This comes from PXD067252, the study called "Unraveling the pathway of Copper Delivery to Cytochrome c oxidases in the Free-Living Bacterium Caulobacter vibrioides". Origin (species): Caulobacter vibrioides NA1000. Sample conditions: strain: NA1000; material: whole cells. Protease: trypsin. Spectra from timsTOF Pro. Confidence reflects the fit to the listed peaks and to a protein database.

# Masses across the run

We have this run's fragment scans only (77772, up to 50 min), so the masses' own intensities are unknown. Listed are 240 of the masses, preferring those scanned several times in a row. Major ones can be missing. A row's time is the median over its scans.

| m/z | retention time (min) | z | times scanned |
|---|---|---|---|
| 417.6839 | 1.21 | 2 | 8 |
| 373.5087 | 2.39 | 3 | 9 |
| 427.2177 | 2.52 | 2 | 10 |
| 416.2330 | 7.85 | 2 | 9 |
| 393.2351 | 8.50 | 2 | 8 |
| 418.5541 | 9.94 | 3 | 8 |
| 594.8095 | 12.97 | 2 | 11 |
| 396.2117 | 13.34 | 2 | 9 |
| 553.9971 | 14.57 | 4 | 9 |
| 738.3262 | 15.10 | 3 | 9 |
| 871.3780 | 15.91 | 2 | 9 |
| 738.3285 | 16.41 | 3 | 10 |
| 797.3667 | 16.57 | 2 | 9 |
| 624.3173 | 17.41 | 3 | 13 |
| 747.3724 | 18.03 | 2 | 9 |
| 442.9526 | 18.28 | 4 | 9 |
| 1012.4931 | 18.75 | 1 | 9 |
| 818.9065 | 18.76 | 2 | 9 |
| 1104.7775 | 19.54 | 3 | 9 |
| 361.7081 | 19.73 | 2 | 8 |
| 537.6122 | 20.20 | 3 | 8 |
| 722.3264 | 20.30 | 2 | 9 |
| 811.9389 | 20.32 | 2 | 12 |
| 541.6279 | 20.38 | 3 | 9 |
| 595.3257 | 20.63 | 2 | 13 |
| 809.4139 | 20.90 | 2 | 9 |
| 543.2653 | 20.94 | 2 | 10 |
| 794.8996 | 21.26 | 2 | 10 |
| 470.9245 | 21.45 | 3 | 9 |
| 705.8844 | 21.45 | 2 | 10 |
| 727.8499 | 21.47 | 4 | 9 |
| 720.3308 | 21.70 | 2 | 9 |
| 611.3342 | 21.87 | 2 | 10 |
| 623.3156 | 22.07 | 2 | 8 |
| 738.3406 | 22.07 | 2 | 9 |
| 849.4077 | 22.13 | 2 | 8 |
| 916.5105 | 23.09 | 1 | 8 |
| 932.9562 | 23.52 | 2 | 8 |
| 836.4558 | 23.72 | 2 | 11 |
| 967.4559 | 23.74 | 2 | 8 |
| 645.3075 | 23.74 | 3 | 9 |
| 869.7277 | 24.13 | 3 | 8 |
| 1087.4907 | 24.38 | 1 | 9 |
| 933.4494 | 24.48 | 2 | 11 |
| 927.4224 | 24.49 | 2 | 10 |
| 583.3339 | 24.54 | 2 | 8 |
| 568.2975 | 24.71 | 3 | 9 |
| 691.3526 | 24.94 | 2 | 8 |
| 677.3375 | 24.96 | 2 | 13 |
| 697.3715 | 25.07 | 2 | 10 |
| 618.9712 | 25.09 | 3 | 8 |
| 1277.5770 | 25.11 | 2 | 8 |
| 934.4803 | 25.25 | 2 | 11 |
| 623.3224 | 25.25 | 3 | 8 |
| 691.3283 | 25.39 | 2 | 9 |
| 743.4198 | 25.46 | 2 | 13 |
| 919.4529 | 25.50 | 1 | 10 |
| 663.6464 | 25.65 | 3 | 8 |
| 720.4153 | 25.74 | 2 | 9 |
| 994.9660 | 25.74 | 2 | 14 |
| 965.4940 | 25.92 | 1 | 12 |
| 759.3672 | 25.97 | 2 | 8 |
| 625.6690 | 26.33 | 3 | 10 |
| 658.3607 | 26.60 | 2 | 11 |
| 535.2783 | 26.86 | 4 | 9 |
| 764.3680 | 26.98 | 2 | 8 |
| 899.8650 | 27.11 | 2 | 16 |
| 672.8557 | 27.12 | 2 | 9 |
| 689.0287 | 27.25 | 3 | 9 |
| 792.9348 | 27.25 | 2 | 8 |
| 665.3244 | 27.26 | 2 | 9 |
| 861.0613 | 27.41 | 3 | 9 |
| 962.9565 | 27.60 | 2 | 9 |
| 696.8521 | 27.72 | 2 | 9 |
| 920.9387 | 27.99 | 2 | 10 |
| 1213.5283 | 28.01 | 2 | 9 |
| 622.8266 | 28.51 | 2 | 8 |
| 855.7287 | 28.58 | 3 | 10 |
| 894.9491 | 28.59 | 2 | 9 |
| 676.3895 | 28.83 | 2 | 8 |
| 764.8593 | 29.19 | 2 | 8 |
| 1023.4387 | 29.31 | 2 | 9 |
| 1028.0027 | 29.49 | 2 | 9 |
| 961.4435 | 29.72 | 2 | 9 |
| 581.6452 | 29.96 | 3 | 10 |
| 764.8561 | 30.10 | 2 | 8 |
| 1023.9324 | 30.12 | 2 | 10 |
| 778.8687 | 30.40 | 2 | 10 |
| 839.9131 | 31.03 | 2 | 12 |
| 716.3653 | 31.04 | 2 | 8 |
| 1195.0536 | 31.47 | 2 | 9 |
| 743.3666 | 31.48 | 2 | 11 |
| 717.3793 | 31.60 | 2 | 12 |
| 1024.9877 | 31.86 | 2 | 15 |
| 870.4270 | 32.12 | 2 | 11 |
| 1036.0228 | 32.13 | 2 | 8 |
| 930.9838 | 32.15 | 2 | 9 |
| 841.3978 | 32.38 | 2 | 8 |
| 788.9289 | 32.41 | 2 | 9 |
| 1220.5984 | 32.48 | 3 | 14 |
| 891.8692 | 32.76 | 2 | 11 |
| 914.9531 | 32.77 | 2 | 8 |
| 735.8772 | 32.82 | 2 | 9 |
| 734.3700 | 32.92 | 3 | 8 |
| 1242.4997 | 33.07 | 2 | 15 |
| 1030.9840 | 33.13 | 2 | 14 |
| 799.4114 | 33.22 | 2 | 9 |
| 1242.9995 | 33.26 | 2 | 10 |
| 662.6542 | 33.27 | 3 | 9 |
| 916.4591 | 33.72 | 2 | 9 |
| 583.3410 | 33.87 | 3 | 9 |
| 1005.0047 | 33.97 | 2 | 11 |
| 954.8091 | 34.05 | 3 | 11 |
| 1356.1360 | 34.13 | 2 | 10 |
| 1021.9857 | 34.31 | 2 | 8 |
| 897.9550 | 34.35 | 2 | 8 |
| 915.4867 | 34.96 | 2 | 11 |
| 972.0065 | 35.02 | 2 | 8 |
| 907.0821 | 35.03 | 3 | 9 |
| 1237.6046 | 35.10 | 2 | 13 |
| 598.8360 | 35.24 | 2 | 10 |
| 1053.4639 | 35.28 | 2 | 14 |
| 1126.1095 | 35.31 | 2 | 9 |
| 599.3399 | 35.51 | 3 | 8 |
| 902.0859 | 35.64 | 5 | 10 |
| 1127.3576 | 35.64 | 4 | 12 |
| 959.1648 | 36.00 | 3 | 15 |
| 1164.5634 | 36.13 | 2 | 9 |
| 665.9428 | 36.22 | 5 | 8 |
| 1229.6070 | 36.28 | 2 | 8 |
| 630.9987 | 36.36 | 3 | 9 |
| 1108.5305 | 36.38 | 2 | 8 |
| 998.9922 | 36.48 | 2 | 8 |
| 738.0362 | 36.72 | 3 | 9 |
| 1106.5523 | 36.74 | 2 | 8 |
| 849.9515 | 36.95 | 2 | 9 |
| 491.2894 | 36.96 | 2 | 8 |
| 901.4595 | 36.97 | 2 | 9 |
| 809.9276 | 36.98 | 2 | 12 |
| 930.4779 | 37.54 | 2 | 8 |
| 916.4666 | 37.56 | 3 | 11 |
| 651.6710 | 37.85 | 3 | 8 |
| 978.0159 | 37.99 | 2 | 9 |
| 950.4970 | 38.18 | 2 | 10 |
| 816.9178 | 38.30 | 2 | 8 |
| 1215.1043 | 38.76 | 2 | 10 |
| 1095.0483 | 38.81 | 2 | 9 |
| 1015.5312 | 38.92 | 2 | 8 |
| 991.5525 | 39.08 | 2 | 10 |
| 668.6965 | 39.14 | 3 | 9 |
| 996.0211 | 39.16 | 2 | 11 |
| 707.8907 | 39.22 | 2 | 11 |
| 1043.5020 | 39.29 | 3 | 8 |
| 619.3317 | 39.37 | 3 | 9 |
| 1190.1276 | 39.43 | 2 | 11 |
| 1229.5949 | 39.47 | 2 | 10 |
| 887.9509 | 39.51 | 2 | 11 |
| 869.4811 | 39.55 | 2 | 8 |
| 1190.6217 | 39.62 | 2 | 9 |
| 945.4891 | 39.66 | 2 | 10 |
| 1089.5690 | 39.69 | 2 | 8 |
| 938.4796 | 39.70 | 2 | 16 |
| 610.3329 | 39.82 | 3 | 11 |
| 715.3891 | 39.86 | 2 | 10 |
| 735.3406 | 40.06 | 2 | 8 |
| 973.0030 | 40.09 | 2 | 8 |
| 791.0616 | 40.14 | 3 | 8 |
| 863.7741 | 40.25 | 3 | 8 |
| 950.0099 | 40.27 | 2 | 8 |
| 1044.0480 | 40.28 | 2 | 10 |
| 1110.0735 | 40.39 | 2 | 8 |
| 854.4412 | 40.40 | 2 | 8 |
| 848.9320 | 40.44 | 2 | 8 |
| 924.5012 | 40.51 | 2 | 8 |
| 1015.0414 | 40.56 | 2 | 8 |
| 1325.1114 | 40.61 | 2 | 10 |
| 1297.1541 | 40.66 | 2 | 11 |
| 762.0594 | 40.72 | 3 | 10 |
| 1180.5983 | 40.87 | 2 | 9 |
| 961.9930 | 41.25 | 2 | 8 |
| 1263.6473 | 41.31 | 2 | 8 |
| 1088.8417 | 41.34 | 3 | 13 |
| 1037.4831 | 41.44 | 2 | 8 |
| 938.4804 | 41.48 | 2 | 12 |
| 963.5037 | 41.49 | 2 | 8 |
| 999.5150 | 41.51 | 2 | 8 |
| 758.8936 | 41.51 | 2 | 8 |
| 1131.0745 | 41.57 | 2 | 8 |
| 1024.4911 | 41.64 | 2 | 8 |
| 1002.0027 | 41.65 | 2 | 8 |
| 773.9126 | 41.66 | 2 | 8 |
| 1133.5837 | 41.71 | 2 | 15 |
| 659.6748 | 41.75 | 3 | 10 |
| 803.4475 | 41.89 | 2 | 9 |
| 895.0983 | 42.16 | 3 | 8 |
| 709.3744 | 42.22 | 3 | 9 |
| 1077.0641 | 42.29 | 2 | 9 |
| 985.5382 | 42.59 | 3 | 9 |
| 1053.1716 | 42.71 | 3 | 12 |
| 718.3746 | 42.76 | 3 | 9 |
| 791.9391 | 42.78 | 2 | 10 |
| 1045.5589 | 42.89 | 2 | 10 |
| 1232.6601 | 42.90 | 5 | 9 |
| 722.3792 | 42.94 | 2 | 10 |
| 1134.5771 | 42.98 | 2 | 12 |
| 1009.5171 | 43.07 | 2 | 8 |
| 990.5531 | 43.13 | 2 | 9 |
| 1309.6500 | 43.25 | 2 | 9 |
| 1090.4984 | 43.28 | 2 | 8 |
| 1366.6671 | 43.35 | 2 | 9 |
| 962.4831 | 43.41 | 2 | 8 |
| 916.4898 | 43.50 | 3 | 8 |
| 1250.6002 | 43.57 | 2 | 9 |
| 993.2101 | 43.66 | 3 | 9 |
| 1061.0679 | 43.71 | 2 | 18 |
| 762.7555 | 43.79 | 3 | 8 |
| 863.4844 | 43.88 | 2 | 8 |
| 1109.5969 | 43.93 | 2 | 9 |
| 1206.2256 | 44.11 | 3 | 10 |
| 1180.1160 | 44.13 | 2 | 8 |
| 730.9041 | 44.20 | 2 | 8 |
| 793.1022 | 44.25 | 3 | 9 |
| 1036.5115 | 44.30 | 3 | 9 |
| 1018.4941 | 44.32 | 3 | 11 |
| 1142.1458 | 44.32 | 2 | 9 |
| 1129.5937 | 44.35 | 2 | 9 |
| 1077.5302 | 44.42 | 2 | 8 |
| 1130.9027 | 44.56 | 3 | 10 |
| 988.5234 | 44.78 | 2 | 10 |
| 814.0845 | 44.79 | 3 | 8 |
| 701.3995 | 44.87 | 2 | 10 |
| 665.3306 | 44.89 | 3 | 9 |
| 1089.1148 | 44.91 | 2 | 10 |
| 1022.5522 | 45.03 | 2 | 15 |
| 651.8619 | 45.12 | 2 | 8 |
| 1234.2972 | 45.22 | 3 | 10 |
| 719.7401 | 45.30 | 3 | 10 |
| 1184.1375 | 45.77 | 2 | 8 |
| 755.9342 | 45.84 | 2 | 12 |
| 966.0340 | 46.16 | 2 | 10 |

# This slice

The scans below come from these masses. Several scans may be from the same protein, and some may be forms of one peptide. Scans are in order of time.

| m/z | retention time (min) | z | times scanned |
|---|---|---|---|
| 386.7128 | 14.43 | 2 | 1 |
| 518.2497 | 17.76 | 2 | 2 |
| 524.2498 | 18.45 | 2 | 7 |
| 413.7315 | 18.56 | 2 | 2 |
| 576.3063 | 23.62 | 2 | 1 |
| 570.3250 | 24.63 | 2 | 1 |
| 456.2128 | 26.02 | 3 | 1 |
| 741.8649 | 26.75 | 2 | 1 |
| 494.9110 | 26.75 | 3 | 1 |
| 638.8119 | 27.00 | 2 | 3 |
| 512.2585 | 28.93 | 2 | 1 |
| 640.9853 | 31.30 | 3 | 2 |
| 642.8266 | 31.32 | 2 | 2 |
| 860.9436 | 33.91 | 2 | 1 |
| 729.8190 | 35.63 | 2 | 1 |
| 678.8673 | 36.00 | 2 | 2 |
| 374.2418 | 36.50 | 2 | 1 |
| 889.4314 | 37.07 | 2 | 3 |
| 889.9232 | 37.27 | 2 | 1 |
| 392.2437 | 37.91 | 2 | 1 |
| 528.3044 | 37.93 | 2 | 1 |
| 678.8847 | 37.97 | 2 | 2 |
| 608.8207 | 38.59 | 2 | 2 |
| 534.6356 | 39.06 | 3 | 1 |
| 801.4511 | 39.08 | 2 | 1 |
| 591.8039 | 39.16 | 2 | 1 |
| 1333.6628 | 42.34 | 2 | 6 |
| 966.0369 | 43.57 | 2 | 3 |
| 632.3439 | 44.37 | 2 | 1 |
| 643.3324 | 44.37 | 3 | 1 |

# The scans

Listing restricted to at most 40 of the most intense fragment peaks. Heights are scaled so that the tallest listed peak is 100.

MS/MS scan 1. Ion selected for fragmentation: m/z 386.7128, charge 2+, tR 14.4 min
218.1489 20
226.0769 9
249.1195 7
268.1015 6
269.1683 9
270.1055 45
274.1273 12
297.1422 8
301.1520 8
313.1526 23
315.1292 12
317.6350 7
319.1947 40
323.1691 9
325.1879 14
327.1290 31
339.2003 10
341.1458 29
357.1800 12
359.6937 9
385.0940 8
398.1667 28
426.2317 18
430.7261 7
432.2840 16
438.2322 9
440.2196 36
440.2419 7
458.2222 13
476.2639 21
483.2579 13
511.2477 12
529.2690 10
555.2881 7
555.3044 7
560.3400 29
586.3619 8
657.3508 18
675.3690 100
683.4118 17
Marked peaks:
218.1489,y_2
270.1055,b_3
313.1526,a_4
319.1947,y_3
341.1458,b_4
357.1800,internal DGAL
432.2840,y_4
555.2881,b_6
560.3400,y_6
657.3508,y_7-H2O
675.3690,y_7
Best match: PDGALTAK 99%
Protein: Pyruvate dehydrogenase E1 component (CCNA_01263, A0A0H3C7Q0)

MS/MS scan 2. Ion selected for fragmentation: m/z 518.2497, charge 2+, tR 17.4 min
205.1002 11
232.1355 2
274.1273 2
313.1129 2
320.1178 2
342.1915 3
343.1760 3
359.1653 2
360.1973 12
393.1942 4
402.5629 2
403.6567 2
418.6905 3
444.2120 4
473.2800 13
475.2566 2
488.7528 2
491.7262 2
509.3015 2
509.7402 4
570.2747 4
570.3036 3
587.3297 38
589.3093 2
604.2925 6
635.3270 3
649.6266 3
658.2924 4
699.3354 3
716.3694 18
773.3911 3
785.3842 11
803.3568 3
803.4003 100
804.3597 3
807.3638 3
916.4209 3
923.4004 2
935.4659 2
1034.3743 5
Marked peaks:
205.1002,a_2
342.1915,y_3-H2O
343.1760,y_3-NH3
360.1973,y_3
393.1942,y_7-H2O^2+
444.2120,internal SENL
473.2800,y_4
509.7402,precursor-NH3^2+
570.3036,y_5-NH3
587.3297,y_5
658.2924,b_6-H2O
699.3354,y_6-NH3
716.3694,y_6
785.3842,y_7-H2O
803.4003,y_7
804.3597,b_7
916.4209,y_8-H2O
Best match: TMSENLQGR 99%
Protein: D-xylonate dehydratase (xylD, Q9A9Z2)

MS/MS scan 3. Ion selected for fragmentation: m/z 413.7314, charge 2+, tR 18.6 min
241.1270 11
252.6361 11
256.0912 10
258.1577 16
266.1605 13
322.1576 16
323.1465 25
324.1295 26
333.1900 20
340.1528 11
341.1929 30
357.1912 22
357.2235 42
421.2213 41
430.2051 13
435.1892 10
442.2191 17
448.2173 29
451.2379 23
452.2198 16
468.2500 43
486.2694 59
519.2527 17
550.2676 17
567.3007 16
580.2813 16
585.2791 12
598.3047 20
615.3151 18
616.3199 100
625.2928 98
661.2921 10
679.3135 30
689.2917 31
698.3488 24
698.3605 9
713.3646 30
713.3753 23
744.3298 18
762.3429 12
Marked peaks:
266.1605,y_2-H2O
323.1465,internal QGH
341.1929,y_3
357.1912,y_6^2+
430.2051,internal PFQG
451.2379,y_4-H2O
452.2198,y_4-NH3
486.2694,b_4
616.3199,y_5
713.3753,y_6
Best match: LPFQGHK 90%
Protein: Pyruvate dehydrogenase E1 component (CCNA_01263, A0A0H3C7Q0)

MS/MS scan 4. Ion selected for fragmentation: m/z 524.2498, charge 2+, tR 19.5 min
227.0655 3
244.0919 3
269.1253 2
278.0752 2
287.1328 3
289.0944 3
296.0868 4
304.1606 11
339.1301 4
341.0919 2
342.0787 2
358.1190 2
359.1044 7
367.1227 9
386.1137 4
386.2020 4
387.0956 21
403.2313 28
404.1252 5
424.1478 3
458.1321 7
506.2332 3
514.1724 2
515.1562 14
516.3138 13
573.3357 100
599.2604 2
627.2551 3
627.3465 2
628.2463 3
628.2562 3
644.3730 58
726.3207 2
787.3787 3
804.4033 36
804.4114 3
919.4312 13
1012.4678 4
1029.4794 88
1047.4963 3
Marked peaks:
227.0655,b_2-NH3
244.0919,b_2
287.1328,y_2-NH3
289.0944,internal C(+57.02)AG
304.1606,y_2
386.1137,b_3-H2O
386.2020,y_3-NH3
387.0956,b_3-NH3
403.2313,y_3
404.1252,b_3
458.1321,b_4-NH3
514.1724,b_5-H2O
515.1562,b_5-NH3
516.3138,y_4
573.3357,y_5
627.2551,b_6-H2O
627.3465,y_6-NH3
628.2463,b_6-NH3
644.3730,y_6
726.3207,b_7-H2O
787.3787,y_7-NH3
804.4033,y_7
919.4312,y_8
1047.4963,precursor
Best match: QDC(+57.02)AGLVER 99%
Protein: Integration host factor subunit alpha (ihfA, B8H546)

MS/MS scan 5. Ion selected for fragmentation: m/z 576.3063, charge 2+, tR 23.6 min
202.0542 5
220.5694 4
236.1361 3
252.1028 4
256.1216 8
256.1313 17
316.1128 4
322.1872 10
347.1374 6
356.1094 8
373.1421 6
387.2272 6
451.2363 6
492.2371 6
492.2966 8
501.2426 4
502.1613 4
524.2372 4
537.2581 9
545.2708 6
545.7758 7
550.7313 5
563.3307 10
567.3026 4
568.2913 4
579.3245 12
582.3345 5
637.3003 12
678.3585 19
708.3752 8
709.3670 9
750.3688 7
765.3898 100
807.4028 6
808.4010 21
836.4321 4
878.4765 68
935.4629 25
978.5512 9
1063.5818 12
Marked peaks:
256.1313,b_3-H2O
316.1128,internal GEE
387.2272,b_4
567.3026,precursor-H2O^2+
579.3245,y_4
708.3752,y_5
765.3898,y_6
878.4765,y_7
Best match: SSVIGEEFRK 90%
Protein: D-xylonate dehydratase (xylD, Q9A9Z2)
Further peaks fit a co-eluting peptide: AM(+15.99)QEDAAVFR/2 at m/z 577.27, with y_2 322.1872, b_3 347.1374, y_4 492.2966, y_5 563.3307, y_6 678.3585, y_7 807.4028, y_8 935.4629

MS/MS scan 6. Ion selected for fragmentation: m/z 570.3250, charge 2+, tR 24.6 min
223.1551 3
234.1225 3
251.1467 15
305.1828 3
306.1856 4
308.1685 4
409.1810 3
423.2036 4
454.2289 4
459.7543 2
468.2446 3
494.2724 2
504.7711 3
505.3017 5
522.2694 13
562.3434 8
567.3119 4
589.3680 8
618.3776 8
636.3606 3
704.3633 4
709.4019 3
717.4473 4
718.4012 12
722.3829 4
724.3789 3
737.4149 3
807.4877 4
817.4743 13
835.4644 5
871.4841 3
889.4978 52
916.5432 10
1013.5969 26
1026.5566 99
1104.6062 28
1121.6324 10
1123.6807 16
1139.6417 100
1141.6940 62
Marked peaks:
223.1551,a_2
251.1467,b_2
305.1828,y_3
308.1685,b_3
409.1810,internal HGDV
423.2036,b_4
459.7543,b_9-H2O^2+
494.2724,a_5
504.7711,y_10-H2O^2+
505.3017,y_5
522.2694,b_5
618.3776,y_6
717.4473,y_7
718.4012,b_7-H2O
835.4644,b_8
871.4841,y_9-H2O
889.4978,y_9
1026.5566,y_10
1139.6417,precursor
Best match: LHGDVLTVTGK 99%
Protein: D-xylonate dehydratase (xylD, Q9A9Z2)

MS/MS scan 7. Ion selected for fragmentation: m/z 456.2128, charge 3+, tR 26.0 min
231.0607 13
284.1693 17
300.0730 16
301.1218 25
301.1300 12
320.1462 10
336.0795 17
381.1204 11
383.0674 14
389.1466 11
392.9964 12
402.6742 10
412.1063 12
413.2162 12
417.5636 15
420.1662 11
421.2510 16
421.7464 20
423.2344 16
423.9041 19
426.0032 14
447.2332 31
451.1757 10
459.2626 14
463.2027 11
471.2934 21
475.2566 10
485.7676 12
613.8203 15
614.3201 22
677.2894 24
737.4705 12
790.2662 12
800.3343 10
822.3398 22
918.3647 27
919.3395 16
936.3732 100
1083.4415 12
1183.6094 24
Marked peaks:
284.1693,y_2
447.2332,y_3
475.2566,internal IVFD
677.2894,y_5
918.3647,y_8-H2O
919.3395,y_8-NH3
936.3732,y_8
1083.4415,b_10
Best match: AIVFDGSDDYHK 90%
Protein: D-xylonate dehydratase (xylD, Q9A9Z2)

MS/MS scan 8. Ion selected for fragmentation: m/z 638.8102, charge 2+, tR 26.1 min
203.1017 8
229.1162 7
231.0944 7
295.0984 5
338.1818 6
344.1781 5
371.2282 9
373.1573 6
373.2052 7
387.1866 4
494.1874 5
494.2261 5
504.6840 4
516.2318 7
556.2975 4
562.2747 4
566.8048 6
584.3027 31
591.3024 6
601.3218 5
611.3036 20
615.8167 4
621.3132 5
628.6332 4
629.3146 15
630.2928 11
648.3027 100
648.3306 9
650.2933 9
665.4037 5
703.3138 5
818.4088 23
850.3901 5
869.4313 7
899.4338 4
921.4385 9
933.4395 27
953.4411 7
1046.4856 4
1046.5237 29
Marked peaks:
203.1017,a_2
229.1162,internal LD
231.0944,b_2
344.1781,b_3
373.1573,internal PM(+15.99)Q
387.1866,y_3-NH3
516.2318,b_5
584.3027,y_5-CH4SO
601.3218,a_6
611.3036,b_6-H2O
629.3146,b_6
630.2928,precursor-NH3^2+
648.3027,y_5
818.4088,y_7
869.4313,y_8-CH4SO
933.4395,y_8
1046.5237,y_9
Best match: TELDGLPM(+15.99)QEK 99%
Protein: N-acyl-L-amino acid amidohydrolase (CCNA_02900, A0A0H3CBR1)

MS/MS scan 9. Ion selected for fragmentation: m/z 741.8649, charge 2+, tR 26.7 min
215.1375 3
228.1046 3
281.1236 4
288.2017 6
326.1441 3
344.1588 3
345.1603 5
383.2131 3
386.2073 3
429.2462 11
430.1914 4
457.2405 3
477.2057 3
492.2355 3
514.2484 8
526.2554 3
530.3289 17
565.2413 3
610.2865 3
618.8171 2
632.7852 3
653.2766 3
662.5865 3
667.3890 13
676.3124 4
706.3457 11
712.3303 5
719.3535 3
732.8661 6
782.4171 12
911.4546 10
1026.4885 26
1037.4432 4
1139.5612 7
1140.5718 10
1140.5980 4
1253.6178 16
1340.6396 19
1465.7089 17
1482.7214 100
Marked peaks:
288.2017,y_2
326.1441,b_4-H2O
344.1588,b_4
429.2462,a_5
430.1914,internal SNID
457.2405,b_5
477.2057,b_9^2+
530.3289,y_4
667.3890,y_5
706.3457,y_12^2+
732.8661,precursor-H2O^2+
782.4171,y_6
911.4546,y_7
1026.4885,y_8
1139.5612,y_9
1140.5718,y_9 M+1
1253.6178,y_10
1340.6396,y_11
1482.7214,precursor
Best match: AASNIDEDHLELR 99%
Protein: 3-oxoacyl-ACP synthase (CCNA_00907, A0A0H3C839)

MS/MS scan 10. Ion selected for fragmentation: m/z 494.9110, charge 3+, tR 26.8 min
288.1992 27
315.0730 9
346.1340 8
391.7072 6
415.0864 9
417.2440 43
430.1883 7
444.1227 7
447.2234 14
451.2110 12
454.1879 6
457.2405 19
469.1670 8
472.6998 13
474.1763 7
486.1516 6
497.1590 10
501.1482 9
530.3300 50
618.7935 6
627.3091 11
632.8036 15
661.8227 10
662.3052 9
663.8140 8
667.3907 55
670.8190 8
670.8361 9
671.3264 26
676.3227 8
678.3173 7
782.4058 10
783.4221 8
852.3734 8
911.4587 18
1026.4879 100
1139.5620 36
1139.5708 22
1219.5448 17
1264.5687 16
The same neutral mass as scan 9, in a different charge state and at about the same time. The peaks in common include that scan's b_5, y_2, y_4, y_5, y_6, y_7, y_8 and y_9.
Marked peaks:
288.1992,y_2
391.7072,y_6^2+
417.2440,y_3
447.2234,y_7-H2O^2+
457.2405,b_5
497.1590,internal DEDH
530.3300,y_4
618.7935,y_10-NH3^2+
627.3091,y_10^2+
661.8227,y_11-H2O^2+
662.3052,y_11-NH3^2+
667.3907,y_5
670.8190,y_11^2+
782.4058,y_6
911.4587,y_7
1026.4879,y_8
1139.5708,y_9
Best match: AASNIDEDHLELR 99%
Protein: 3-oxoacyl-ACP synthase (CCNA_00907, A0A0H3C839)

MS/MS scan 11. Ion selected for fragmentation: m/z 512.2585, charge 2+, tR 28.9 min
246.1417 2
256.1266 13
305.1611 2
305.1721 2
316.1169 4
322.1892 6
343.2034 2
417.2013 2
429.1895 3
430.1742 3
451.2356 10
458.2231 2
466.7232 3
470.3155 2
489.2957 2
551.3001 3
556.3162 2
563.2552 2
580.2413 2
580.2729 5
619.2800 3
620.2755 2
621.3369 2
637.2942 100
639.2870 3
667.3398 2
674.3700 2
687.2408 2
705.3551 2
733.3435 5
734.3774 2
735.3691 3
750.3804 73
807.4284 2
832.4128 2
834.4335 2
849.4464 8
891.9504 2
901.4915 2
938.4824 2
Compared with scan 5, this peptide measures about 128.10 Da lighter. Shifted by that mass: that scan's y_4 to 451.2356 (y_3 here), y_5 to 580.2729 (y_4 here), y_6 to 637.2942 (y_5 here), y_7 to 750.3804 (y_6 here).
Marked peaks:
246.1417,a_3
256.1266,b_3-H2O
305.1611,y_2-NH3
316.1169,internal GEE
322.1892,y_2
451.2356,y_3
580.2729,y_4
619.2800,y_5-H2O
620.2755,y_5-NH3
637.2942,y_5
733.3435,y_6-NH3
750.3804,y_6
832.4128,y_7-NH3
849.4464,y_7
Best match: SSVIGEEFR 99%
Protein: D-xylonate dehydratase (xylD, Q9A9Z2)

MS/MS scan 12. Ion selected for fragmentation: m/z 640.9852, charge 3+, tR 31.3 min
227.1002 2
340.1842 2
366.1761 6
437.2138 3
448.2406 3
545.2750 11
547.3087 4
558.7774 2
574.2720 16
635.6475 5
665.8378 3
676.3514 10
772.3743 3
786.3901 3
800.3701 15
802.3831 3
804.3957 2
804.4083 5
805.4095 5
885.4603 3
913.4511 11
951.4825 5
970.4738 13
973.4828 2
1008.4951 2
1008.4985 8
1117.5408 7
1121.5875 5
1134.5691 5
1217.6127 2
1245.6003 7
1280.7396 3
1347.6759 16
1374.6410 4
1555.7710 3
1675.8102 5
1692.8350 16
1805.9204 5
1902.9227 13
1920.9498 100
Marked peaks:
227.1002,internal PE
340.1842,internal PEL
366.1761,b_3
437.2138,b_4
448.2406,y_4
547.3087,y_5
574.2720,b_5
676.3514,y_6
772.3743,a_7
800.3701,b_7
804.4083,y_7
885.4603,a_8
913.4511,b_8
951.4825,y_8
970.4738,b_9
1008.4985,y_9
1117.5408,b_10
1121.5875,y_10
1217.6127,a_11
1245.6003,b_11
1347.6759,y_12
1374.6410,b_12
1555.7710,y_14
1675.8102,y_15-NH3
1692.8350,y_15
1805.9204,y_16
1920.9498,precursor
Best match: DIHAHPELGFQEVETAK 99%
Protein: N-acyl-L-amino acid amidohydrolase (CCNA_02900, A0A0H3CBR1)

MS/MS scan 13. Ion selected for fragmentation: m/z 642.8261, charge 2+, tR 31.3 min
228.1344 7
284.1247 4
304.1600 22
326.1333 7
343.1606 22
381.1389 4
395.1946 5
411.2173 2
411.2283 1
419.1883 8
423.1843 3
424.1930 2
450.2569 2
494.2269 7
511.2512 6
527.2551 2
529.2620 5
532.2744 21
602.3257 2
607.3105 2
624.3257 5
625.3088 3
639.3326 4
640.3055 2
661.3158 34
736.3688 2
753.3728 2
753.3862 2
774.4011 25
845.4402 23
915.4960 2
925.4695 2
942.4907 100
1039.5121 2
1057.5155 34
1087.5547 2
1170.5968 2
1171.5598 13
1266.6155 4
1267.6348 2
Marked peaks:
228.1344,b_2
284.1247,internal DPA
304.1600,y_2
326.1333,b_3-NH3
343.1606,b_3
419.1883,y_3
423.1843,b_4-NH3
494.2269,b_5-NH3
511.2512,b_5
529.2620,y_9^2+
532.2744,y_4
607.3105,b_6-NH3
639.3326,internal PALEID
661.3158,y_5
753.3728,b_7
774.4011,y_6
845.4402,y_7
925.4695,y_8-NH3
942.4907,y_8
1039.5121,y_9-H2O
1057.5155,y_9
1171.5598,y_10
Best match: INDPALEIDER 99%
Protein: D-xylonate dehydratase (xylD, Q9A9Z2)

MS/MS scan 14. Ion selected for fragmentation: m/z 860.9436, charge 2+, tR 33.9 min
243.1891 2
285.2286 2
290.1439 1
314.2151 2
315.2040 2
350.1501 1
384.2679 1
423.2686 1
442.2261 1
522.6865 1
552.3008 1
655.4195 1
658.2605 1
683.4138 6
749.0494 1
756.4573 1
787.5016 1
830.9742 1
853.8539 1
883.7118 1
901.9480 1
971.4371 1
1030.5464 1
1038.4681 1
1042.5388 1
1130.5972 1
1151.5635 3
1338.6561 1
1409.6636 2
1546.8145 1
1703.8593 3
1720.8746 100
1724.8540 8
Marked peaks:
285.2286,a_3
290.1439,y_2
384.2679,b_4
423.2686,b_5-H2O
683.4138,b_7
1038.4681,y_8
1042.5388,b_10
1151.5635,y_9
1720.8746,precursor
Best match: KLAAGEITEEEFIDR 90%
Protein: D-xylonate dehydratase (xylD, Q9A9Z2)

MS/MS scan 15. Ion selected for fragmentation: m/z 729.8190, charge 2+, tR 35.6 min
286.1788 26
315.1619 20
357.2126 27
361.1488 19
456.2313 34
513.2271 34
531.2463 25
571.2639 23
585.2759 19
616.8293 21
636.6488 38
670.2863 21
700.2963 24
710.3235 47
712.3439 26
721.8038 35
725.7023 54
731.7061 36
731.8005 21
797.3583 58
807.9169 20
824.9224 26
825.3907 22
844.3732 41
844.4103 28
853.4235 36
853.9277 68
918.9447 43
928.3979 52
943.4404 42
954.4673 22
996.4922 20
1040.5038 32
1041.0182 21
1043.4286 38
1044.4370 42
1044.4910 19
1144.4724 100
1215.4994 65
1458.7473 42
Marked peaks:
315.1619,b_4
513.2271,b_6-H2O
531.2463,b_6
710.3235,y_5
797.3583,y_6
928.3979,y_7
1043.4286,y_8
1044.4370,y_8 M+1
1144.4724,y_9
1215.4994,y_10
Best match: SGVATDMSAYWDR 99%
Protein: Methyltransferase (CCNA_03610, A0A0H3CDJ7)

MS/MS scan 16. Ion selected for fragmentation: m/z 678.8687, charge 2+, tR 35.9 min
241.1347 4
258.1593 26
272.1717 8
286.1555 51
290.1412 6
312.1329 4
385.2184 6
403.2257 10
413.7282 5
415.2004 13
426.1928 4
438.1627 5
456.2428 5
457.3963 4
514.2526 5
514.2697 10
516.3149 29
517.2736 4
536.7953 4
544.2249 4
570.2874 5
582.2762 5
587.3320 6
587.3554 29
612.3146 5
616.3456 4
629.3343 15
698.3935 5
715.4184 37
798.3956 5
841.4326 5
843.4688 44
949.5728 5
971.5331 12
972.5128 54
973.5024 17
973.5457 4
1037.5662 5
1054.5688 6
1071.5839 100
Marked peaks:
258.1593,a_2
286.1555,b_2
290.1412,y_2
385.2184,b_3
403.2257,y_3
413.7282,y_7-NH3^2+
415.2004,internal WVE
514.2697,b_4
516.3149,y_4
587.3554,y_5
629.3343,y_10^2+
698.3935,y_6-NH3
715.4184,y_6
841.4326,b_7
843.4688,y_7
972.5128,y_8
1054.5688,y_9-NH3
1071.5839,y_9
Best match: VWVEQQALLDR 99%
Protein: Methyltransferase (CCNA_03610, A0A0H3CDJ7)

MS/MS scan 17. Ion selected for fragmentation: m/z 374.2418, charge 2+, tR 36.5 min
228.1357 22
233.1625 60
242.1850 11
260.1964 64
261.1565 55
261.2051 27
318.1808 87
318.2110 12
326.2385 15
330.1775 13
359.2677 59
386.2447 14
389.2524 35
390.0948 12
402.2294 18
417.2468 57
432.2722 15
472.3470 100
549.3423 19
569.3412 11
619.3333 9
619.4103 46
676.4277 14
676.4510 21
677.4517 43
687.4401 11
Marked peaks:
242.1850,y_2-H2O
260.1964,y_2
318.1808,internal GFL
359.2677,y_3
417.2468,internal GFLV
472.3470,y_4
619.4103,y_5
676.4277,y_6
Best match: AGFLVLK 99%
Protein: D-xylonate dehydratase (xylD, Q9A9Z2)

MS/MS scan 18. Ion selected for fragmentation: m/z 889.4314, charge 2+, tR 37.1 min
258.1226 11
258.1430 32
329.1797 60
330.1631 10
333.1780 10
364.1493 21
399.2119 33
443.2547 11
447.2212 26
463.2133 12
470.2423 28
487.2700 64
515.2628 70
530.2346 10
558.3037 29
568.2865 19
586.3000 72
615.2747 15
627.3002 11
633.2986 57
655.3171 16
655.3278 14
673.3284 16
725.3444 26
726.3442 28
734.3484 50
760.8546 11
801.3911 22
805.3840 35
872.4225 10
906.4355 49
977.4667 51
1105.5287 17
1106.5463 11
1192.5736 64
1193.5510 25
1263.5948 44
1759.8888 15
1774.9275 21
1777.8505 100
Marked peaks:
258.1226,internal AW
258.1430,b_3
329.1797,b_4
333.1780,y_3
447.2212,y_4
487.2700,a_5
515.2628,b_5
558.3037,a_6
568.2865,b_6-H2O
586.3000,b_6
633.2986,y_5
655.3171,b_7-H2O
673.3284,b_7
725.3444,y_13^2+
734.3484,y_6
760.8546,y_14^2+
801.3911,b_8
805.3840,y_7
872.4225,b_9
906.4355,y_8
977.4667,y_9
1105.5287,y_10
1192.5736,y_11
1263.5948,y_12
1777.8505,precursor
Best match: SGLAWASQATATWNGEK 99%
Protein: N-acyl-L-amino acid amidohydrolase (CCNA_02900, A0A0H3CBR1)

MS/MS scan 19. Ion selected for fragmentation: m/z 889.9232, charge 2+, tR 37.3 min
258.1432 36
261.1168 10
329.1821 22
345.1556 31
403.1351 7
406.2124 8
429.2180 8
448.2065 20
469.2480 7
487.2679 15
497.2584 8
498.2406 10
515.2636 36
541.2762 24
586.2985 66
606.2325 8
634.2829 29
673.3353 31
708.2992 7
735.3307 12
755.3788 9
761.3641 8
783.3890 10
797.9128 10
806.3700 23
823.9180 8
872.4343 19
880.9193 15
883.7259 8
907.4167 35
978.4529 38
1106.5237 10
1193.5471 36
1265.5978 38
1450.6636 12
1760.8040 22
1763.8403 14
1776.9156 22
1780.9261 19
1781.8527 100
Relative to scan 18, the neutral mass is about 0.98 Da heavier. Recurring here: that scan's b_3, b_4, b_5, b_6, b_7 and b_9. Shifted by that mass: that scan's y_4 to 448.2065, y_5 to 634.2829, y_6 to 735.3307, y_7 to 806.3700, y_8 to 907.4167.
Marked peaks:
258.1432,b_3
329.1821,b_4
345.1556,internal WAS
448.2065,y_4
487.2679,a_5
497.2584,b_5-H2O
515.2636,b_5
586.2985,b_6
634.2829,y_5
673.3353,b_7
735.3307,y_6
761.3641,y_14^2+
783.3890,b_8-H2O
806.3700,y_7
872.4343,b_9
880.9193,precursor-H2O^2+
907.4167,y_8
978.4529,y_9
1106.5237,y_10
1193.5471,y_11
1450.6636,y_13
Best match: SGLAWASQATATWN(+0.98)GEK 95%
Protein: N-acyl-L-amino acid amidohydrolase (CCNA_02900, A0A0H3CBR1)

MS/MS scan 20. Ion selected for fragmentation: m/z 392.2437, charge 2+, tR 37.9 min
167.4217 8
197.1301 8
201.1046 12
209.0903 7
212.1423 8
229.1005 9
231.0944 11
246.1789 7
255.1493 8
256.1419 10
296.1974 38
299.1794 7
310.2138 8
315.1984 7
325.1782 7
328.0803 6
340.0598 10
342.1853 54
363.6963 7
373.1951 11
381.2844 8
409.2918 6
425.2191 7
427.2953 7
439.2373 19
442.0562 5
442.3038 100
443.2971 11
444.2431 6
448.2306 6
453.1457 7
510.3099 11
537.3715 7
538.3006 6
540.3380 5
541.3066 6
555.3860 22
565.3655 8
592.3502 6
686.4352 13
Marked peaks:
197.1301,internal PV
201.1046,a_2
229.1005,b_2
246.1789,y_2
296.1974,internal PVV
310.2138,internal LPV
342.1853,b_3
439.2373,b_4
442.3038,y_4
510.3099,a_5
538.3006,b_5
555.3860,y_5
686.4352,y_6
Best match: PMLPVVK 95%
Protein: Protoheme IX farnesyltransferase (ctaB, Q9A301)

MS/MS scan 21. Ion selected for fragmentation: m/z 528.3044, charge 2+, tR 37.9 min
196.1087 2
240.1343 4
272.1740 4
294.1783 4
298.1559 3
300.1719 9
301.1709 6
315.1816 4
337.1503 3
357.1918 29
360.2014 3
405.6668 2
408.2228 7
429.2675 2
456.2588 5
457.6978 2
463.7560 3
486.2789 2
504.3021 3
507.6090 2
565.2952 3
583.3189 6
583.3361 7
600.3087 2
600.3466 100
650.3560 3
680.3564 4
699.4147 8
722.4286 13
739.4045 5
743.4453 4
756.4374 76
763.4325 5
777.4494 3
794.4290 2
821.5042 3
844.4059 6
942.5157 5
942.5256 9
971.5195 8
Marked peaks:
272.1740,a_2
300.1719,b_2
357.1918,b_3
456.2588,b_4
583.3189,y_5-NH3
600.3466,y_5
699.4147,y_6
739.4045,y_7-NH3
756.4374,y_7
942.5157,y_8
Best match: LWGVPSLQR 99%
Protein: Gluconate kinase (CCNA_00968, A0A0H3C6T3)

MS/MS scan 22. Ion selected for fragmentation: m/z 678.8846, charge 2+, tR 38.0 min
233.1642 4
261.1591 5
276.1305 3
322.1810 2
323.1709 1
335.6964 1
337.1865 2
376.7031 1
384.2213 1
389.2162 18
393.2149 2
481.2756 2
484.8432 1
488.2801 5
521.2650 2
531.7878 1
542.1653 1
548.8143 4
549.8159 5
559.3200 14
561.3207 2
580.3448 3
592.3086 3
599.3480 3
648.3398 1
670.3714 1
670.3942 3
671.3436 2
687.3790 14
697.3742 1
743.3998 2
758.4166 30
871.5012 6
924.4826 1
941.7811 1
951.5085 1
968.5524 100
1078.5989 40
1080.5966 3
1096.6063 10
Marked peaks:
233.1642,a_2
261.1591,b_2
384.2213,internal IAQA
389.2162,b_3
481.2756,internal PIAQA
488.2801,y_4
548.8143,y_10^2+
559.3200,y_5
580.3448,internal PIAQAV
599.3480,b_5
670.3714,precursor-NH3^2+
670.3942,b_6
687.3790,y_6
758.4166,y_7
871.5012,y_8
951.5085,y_9-NH3
968.5524,b_9
1078.5989,y_10-H2O
1096.6063,y_10
Best match: LFQPIAQAVVDR 99%
Protein: Methyltransferase (CCNA_03610, A0A0H3CDJ7)

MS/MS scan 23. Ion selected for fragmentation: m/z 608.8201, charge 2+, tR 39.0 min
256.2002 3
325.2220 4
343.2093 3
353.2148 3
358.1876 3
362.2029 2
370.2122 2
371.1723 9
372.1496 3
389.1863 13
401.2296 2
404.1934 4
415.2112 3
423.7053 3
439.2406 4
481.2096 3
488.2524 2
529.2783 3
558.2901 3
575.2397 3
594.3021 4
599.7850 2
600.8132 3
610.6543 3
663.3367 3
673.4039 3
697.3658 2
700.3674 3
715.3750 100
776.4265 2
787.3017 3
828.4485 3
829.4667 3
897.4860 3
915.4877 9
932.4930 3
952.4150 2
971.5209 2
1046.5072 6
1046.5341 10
Marked peaks:
358.1876,y_7^2+
371.1723,b_4-H2O
389.1863,b_4
404.1934,y_4
697.3658,y_7-H2O
700.3674,b_7
715.3750,y_7
828.4485,y_8
897.4860,y_9-H2O
915.4877,y_9
1046.5341,y_10
Best match: GIMSLPTLGDGR 99%
Protein: D-xylonate dehydratase (xylD, Q9A9Z2)

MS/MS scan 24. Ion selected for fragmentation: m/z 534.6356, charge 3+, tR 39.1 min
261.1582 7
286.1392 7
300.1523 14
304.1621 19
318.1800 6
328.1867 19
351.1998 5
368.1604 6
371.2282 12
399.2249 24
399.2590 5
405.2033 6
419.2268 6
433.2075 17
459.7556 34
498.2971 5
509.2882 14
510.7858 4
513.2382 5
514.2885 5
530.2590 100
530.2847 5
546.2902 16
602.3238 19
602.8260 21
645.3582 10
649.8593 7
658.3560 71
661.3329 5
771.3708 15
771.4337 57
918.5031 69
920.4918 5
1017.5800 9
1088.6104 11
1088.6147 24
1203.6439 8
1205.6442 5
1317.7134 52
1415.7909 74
Marked peaks:
261.1582,internal FL
286.1392,internal DAV
304.1621,y_2
318.1800,internal AVF
328.1867,internal VLD
399.2249,internal VLDA
399.2590,b_4
433.2075,y_3
459.7556,y_7^2+
509.2882,y_8^2+
513.2382,y_4-NH3
514.2885,b_5
530.2590,y_4
602.3238,y_10^2+
602.8260,y_10^2+ M+1
649.8593,b_12^2+
658.3560,y_5
771.4337,y_6
918.5031,y_7
1017.5800,y_8
1088.6104,y_9
1203.6439,y_10
1415.7909,y_12
Best match: SVVLDAVFLKPEER 99%
Protein: Gluconate kinase (CCNA_00968, A0A0H3C6T3)

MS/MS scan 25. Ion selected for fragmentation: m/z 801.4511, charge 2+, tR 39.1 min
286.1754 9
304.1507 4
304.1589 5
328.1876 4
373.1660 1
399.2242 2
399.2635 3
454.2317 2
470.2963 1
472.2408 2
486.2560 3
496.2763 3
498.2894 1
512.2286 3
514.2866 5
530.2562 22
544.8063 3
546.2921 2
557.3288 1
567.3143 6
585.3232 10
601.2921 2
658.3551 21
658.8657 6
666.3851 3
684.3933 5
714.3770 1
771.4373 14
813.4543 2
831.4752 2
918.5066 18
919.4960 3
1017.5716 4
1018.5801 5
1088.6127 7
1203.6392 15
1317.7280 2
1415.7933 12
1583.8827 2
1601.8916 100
Same neutral mass as scan 24, in a different charge state and at about the same time. Shared peaks include scan 24's y_4, y_5, y_6, y_7, y_8, y_9, y_10 and y_12.
Marked peaks:
286.1754,b_3
304.1589,y_2
328.1876,internal VLD
399.2242,internal VLDA
399.2635,b_4
496.2763,b_5-H2O
514.2866,b_5
530.2562,y_4
544.8063,y_9^2+
557.3288,a_6
567.3143,b_6-H2O
585.3232,b_6
658.3551,y_5
658.8657,y_11^2+
666.3851,b_7-H2O
684.3933,b_7
771.4373,y_6
813.4543,b_8-H2O
831.4752,b_8
918.5066,y_7
1017.5716,y_8
1018.5801,y_8 M+1
1088.6127,y_9
1203.6392,y_10
1415.7933,y_12
1601.8916,precursor
Best match: SVVLDAVFLKPEER 99%
Protein: Gluconate kinase (CCNA_00968, A0A0H3C6T3)

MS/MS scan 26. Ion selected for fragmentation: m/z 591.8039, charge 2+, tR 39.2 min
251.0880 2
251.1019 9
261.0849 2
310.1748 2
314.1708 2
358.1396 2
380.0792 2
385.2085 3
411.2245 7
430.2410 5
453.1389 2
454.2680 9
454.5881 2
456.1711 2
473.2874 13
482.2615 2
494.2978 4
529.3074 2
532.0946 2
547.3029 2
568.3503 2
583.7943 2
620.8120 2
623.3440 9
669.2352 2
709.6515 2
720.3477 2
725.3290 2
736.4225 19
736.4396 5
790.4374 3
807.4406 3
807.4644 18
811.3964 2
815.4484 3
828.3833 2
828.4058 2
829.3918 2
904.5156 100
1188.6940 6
Marked peaks:
251.1019,a_2
261.0849,b_2-H2O
310.1748,y_2
314.1708,internal ALE
358.1396,b_3-H2O
385.2085,internal ALEA
411.2245,internal PALE
482.2615,internal PALEA
494.2978,y_4
623.3440,y_5
736.4225,y_6
790.4374,y_7-NH3
807.4644,y_7
904.5156,y_8
Best match: DYPALEALYK 99%
Protein: N-acyl-L-amino acid amidohydrolase (CCNA_02900, A0A0H3CBR1)

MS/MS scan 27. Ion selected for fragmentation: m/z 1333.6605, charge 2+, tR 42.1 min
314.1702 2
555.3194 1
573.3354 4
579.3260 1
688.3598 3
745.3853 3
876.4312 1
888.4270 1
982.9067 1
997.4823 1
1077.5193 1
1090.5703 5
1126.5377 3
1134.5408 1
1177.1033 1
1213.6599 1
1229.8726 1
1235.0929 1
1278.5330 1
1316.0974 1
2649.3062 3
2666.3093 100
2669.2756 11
Marked peaks: none
Best match: none found

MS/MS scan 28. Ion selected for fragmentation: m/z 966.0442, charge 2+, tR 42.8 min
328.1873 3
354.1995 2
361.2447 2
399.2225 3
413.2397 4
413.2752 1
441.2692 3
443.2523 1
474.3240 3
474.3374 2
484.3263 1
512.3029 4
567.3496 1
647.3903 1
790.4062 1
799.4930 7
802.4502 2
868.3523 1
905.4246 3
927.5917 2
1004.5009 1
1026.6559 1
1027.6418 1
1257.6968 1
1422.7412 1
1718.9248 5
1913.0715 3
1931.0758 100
Marked peaks:
328.1873,b_3
361.2447,y_3
399.2225,internal VDLA
413.2752,a_4
441.2692,b_4
443.2523,internal DILT
474.3240,y_4
512.3029,b_5
790.4062,b_7
799.4930,y_7
802.4502,y_14^2+
905.4246,b_8
927.5917,y_8
1004.5009,b_9
1026.6559,y_9
1718.9248,y_15
1931.0758,precursor
Best match: IVDLAYDDVKPLDILTK 99%
Protein: D-xylonate dehydratase (xylD, Q9A9Z2)

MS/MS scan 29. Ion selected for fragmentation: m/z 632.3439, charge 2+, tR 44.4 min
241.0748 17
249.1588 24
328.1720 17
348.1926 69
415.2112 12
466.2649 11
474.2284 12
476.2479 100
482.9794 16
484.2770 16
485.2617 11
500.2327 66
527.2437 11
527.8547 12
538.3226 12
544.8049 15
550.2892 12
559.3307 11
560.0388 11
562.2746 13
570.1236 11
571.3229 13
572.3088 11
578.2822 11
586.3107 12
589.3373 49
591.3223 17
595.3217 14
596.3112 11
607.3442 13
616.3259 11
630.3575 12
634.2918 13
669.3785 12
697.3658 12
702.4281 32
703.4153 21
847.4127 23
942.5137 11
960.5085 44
Marked peaks:
249.1588,a_2
348.1926,b_3
484.2770,internal LQIE
485.2617,internal IEEI
562.2746,y_5
571.3229,b_5-H2O
572.3088,b_5-NH3
589.3373,b_5
702.4281,b_6
960.5085,b_8
Best match: LYALQIEEITA 90%
Protein: 3-oxoacyl-ACP synthase (CCNA_00907, A0A0H3C839)

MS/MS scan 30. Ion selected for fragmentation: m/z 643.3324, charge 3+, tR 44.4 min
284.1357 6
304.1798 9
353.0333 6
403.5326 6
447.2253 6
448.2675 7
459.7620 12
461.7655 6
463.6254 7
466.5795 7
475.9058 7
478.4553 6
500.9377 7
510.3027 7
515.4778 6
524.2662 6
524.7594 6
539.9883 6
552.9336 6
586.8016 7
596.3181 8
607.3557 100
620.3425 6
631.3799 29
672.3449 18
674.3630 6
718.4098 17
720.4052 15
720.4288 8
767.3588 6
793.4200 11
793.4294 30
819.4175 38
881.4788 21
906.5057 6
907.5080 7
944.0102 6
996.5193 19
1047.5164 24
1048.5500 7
Marked peaks:
524.2662,b_9^2+
631.3799,y_5
672.3449,b_6
718.4098,y_6
819.4175,b_7
881.4788,y_7
996.5193,y_8
1047.5164,b_9
Best match: RPVDFGFLDYSTLELR 90%
Protein: Gluconate kinase (CCNA_00968, A0A0H3C6T3)

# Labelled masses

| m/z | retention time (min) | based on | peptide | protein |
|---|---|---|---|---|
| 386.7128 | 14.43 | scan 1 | PDGALTAK | Pyruvate dehydrogenase E1 component (A0A0H3C7Q0) |
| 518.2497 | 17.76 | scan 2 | TMSENLQGR | xylD |
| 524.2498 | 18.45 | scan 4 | QDC(+57.02)AGLVER | ihfA |
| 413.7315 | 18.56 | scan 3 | LPFQGHK | Pyruvate dehydrogenase E1 component (A0A0H3C7Q0) |
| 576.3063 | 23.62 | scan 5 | SSVIGEEFRK | xylD |
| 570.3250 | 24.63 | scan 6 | LHGDVLTVTGK | xylD |
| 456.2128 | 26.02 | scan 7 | AIVFDGSDDYHK | xylD |
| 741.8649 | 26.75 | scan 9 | AASNIDEDHLELR | 3-oxoacyl-ACP synthase (A0A0H3C839) |
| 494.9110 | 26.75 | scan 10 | AASNIDEDHLELR | 3-oxoacyl-ACP synthase (A0A0H3C839) |
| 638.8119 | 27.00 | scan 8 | TELDGLPM(+15.99)QEK | N-acyl-L-amino acid amidohydrolase (A0A0H3CBR1) |
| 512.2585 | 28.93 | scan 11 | SSVIGEEFR | xylD |
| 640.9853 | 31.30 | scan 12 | DIHAHPELGFQEVETAK | N-acyl-L-amino acid amidohydrolase (A0A0H3CBR1) |
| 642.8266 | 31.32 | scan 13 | INDPALEIDER | xylD |
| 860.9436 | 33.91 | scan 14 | KLAAGEITEEEFIDR | xylD |
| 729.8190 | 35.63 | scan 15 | SGVATDMSAYWDR | Methyltransferase (A0A0H3CDJ7) |
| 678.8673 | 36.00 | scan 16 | VWVEQQALLDR | Methyltransferase (A0A0H3CDJ7) |
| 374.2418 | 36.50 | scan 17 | AGFLVLK | xylD |
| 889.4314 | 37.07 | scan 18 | SGLAWASQATATWNGEK | N-acyl-L-amino acid amidohydrolase (A0A0H3CBR1) |
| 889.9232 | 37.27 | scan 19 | SGLAWASQATATWN(+0.98)GEK | N-acyl-L-amino acid amidohydrolase (A0A0H3CBR1) |
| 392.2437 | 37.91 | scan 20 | PMLPVVK | ctaB |
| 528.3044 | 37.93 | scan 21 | LWGVPSLQR | Gluconate kinase (A0A0H3C6T3) |
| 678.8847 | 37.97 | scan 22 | LFQPIAQAVVDR | Methyltransferase (A0A0H3CDJ7) |
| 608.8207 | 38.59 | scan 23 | GIMSLPTLGDGR | xylD |
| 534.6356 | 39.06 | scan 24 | SVVLDAVFLKPEER | Gluconate kinase (A0A0H3C6T3) |
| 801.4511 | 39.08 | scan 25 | SVVLDAVFLKPEER | Gluconate kinase (A0A0H3C6T3) |
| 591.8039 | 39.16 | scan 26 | DYPALEALYK | N-acyl-L-amino acid amidohydrolase (A0A0H3CBR1) |
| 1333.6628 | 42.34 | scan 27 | no label | - |
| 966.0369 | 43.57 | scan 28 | IVDLAYDDVKPLDILTK | xylD |
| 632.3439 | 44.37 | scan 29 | LYALQIEEITA | 3-oxoacyl-ACP synthase (A0A0H3C839) |
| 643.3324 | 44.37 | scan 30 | RPVDFGFLDYSTLELR | Gluconate kinase (A0A0H3C6T3) |

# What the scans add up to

- Scans 1 and 3: 2 peptides of Pyruvate dehydrogenase E1 component (CCNA_01263, A0A0H3C7Q0). These scans cover residues 2-9 and 333-339 of its 784 residues.
- Scans 2, 5, 6, 7, 11, 13, 14, 17, 23 and 28: 10 peptides of D-xylonate dehydratase (xylD, Q9A9Z2). These scans cover residues 180-194, 249-265, 346-365, 384-390, 401-410, 426-437, 439-449 and 481-492 of its 595 residues.
- Scans 8, 12, 18, 19 and 26: 4 peptides of N-acyl-L-amino acid amidohydrolase (CCNA_02900, A0A0H3CBR1). These scans cover residues 39-65 and 103-130 of its 437 residues.
- Scans 9, 10 and 29: 2 peptides of 3-oxoacyl-ACP synthase (CCNA_00907, A0A0H3C839). These scans cover residues 84-96 and 232-242 of its 242 residues.
- Scans 15, 16 and 22: 3 peptides of Methyltransferase (CCNA_03610, A0A0H3CDJ7). These scans cover residues 2-14 and 18-40 of its 276 residues.
- Scans 21, 24, 25 and 30: 3 peptides of Gluconate kinase (CCNA_00968, A0A0H3C6T3). These scans cover residues 44-59, 368-376 and 407-420 of its 499 residues.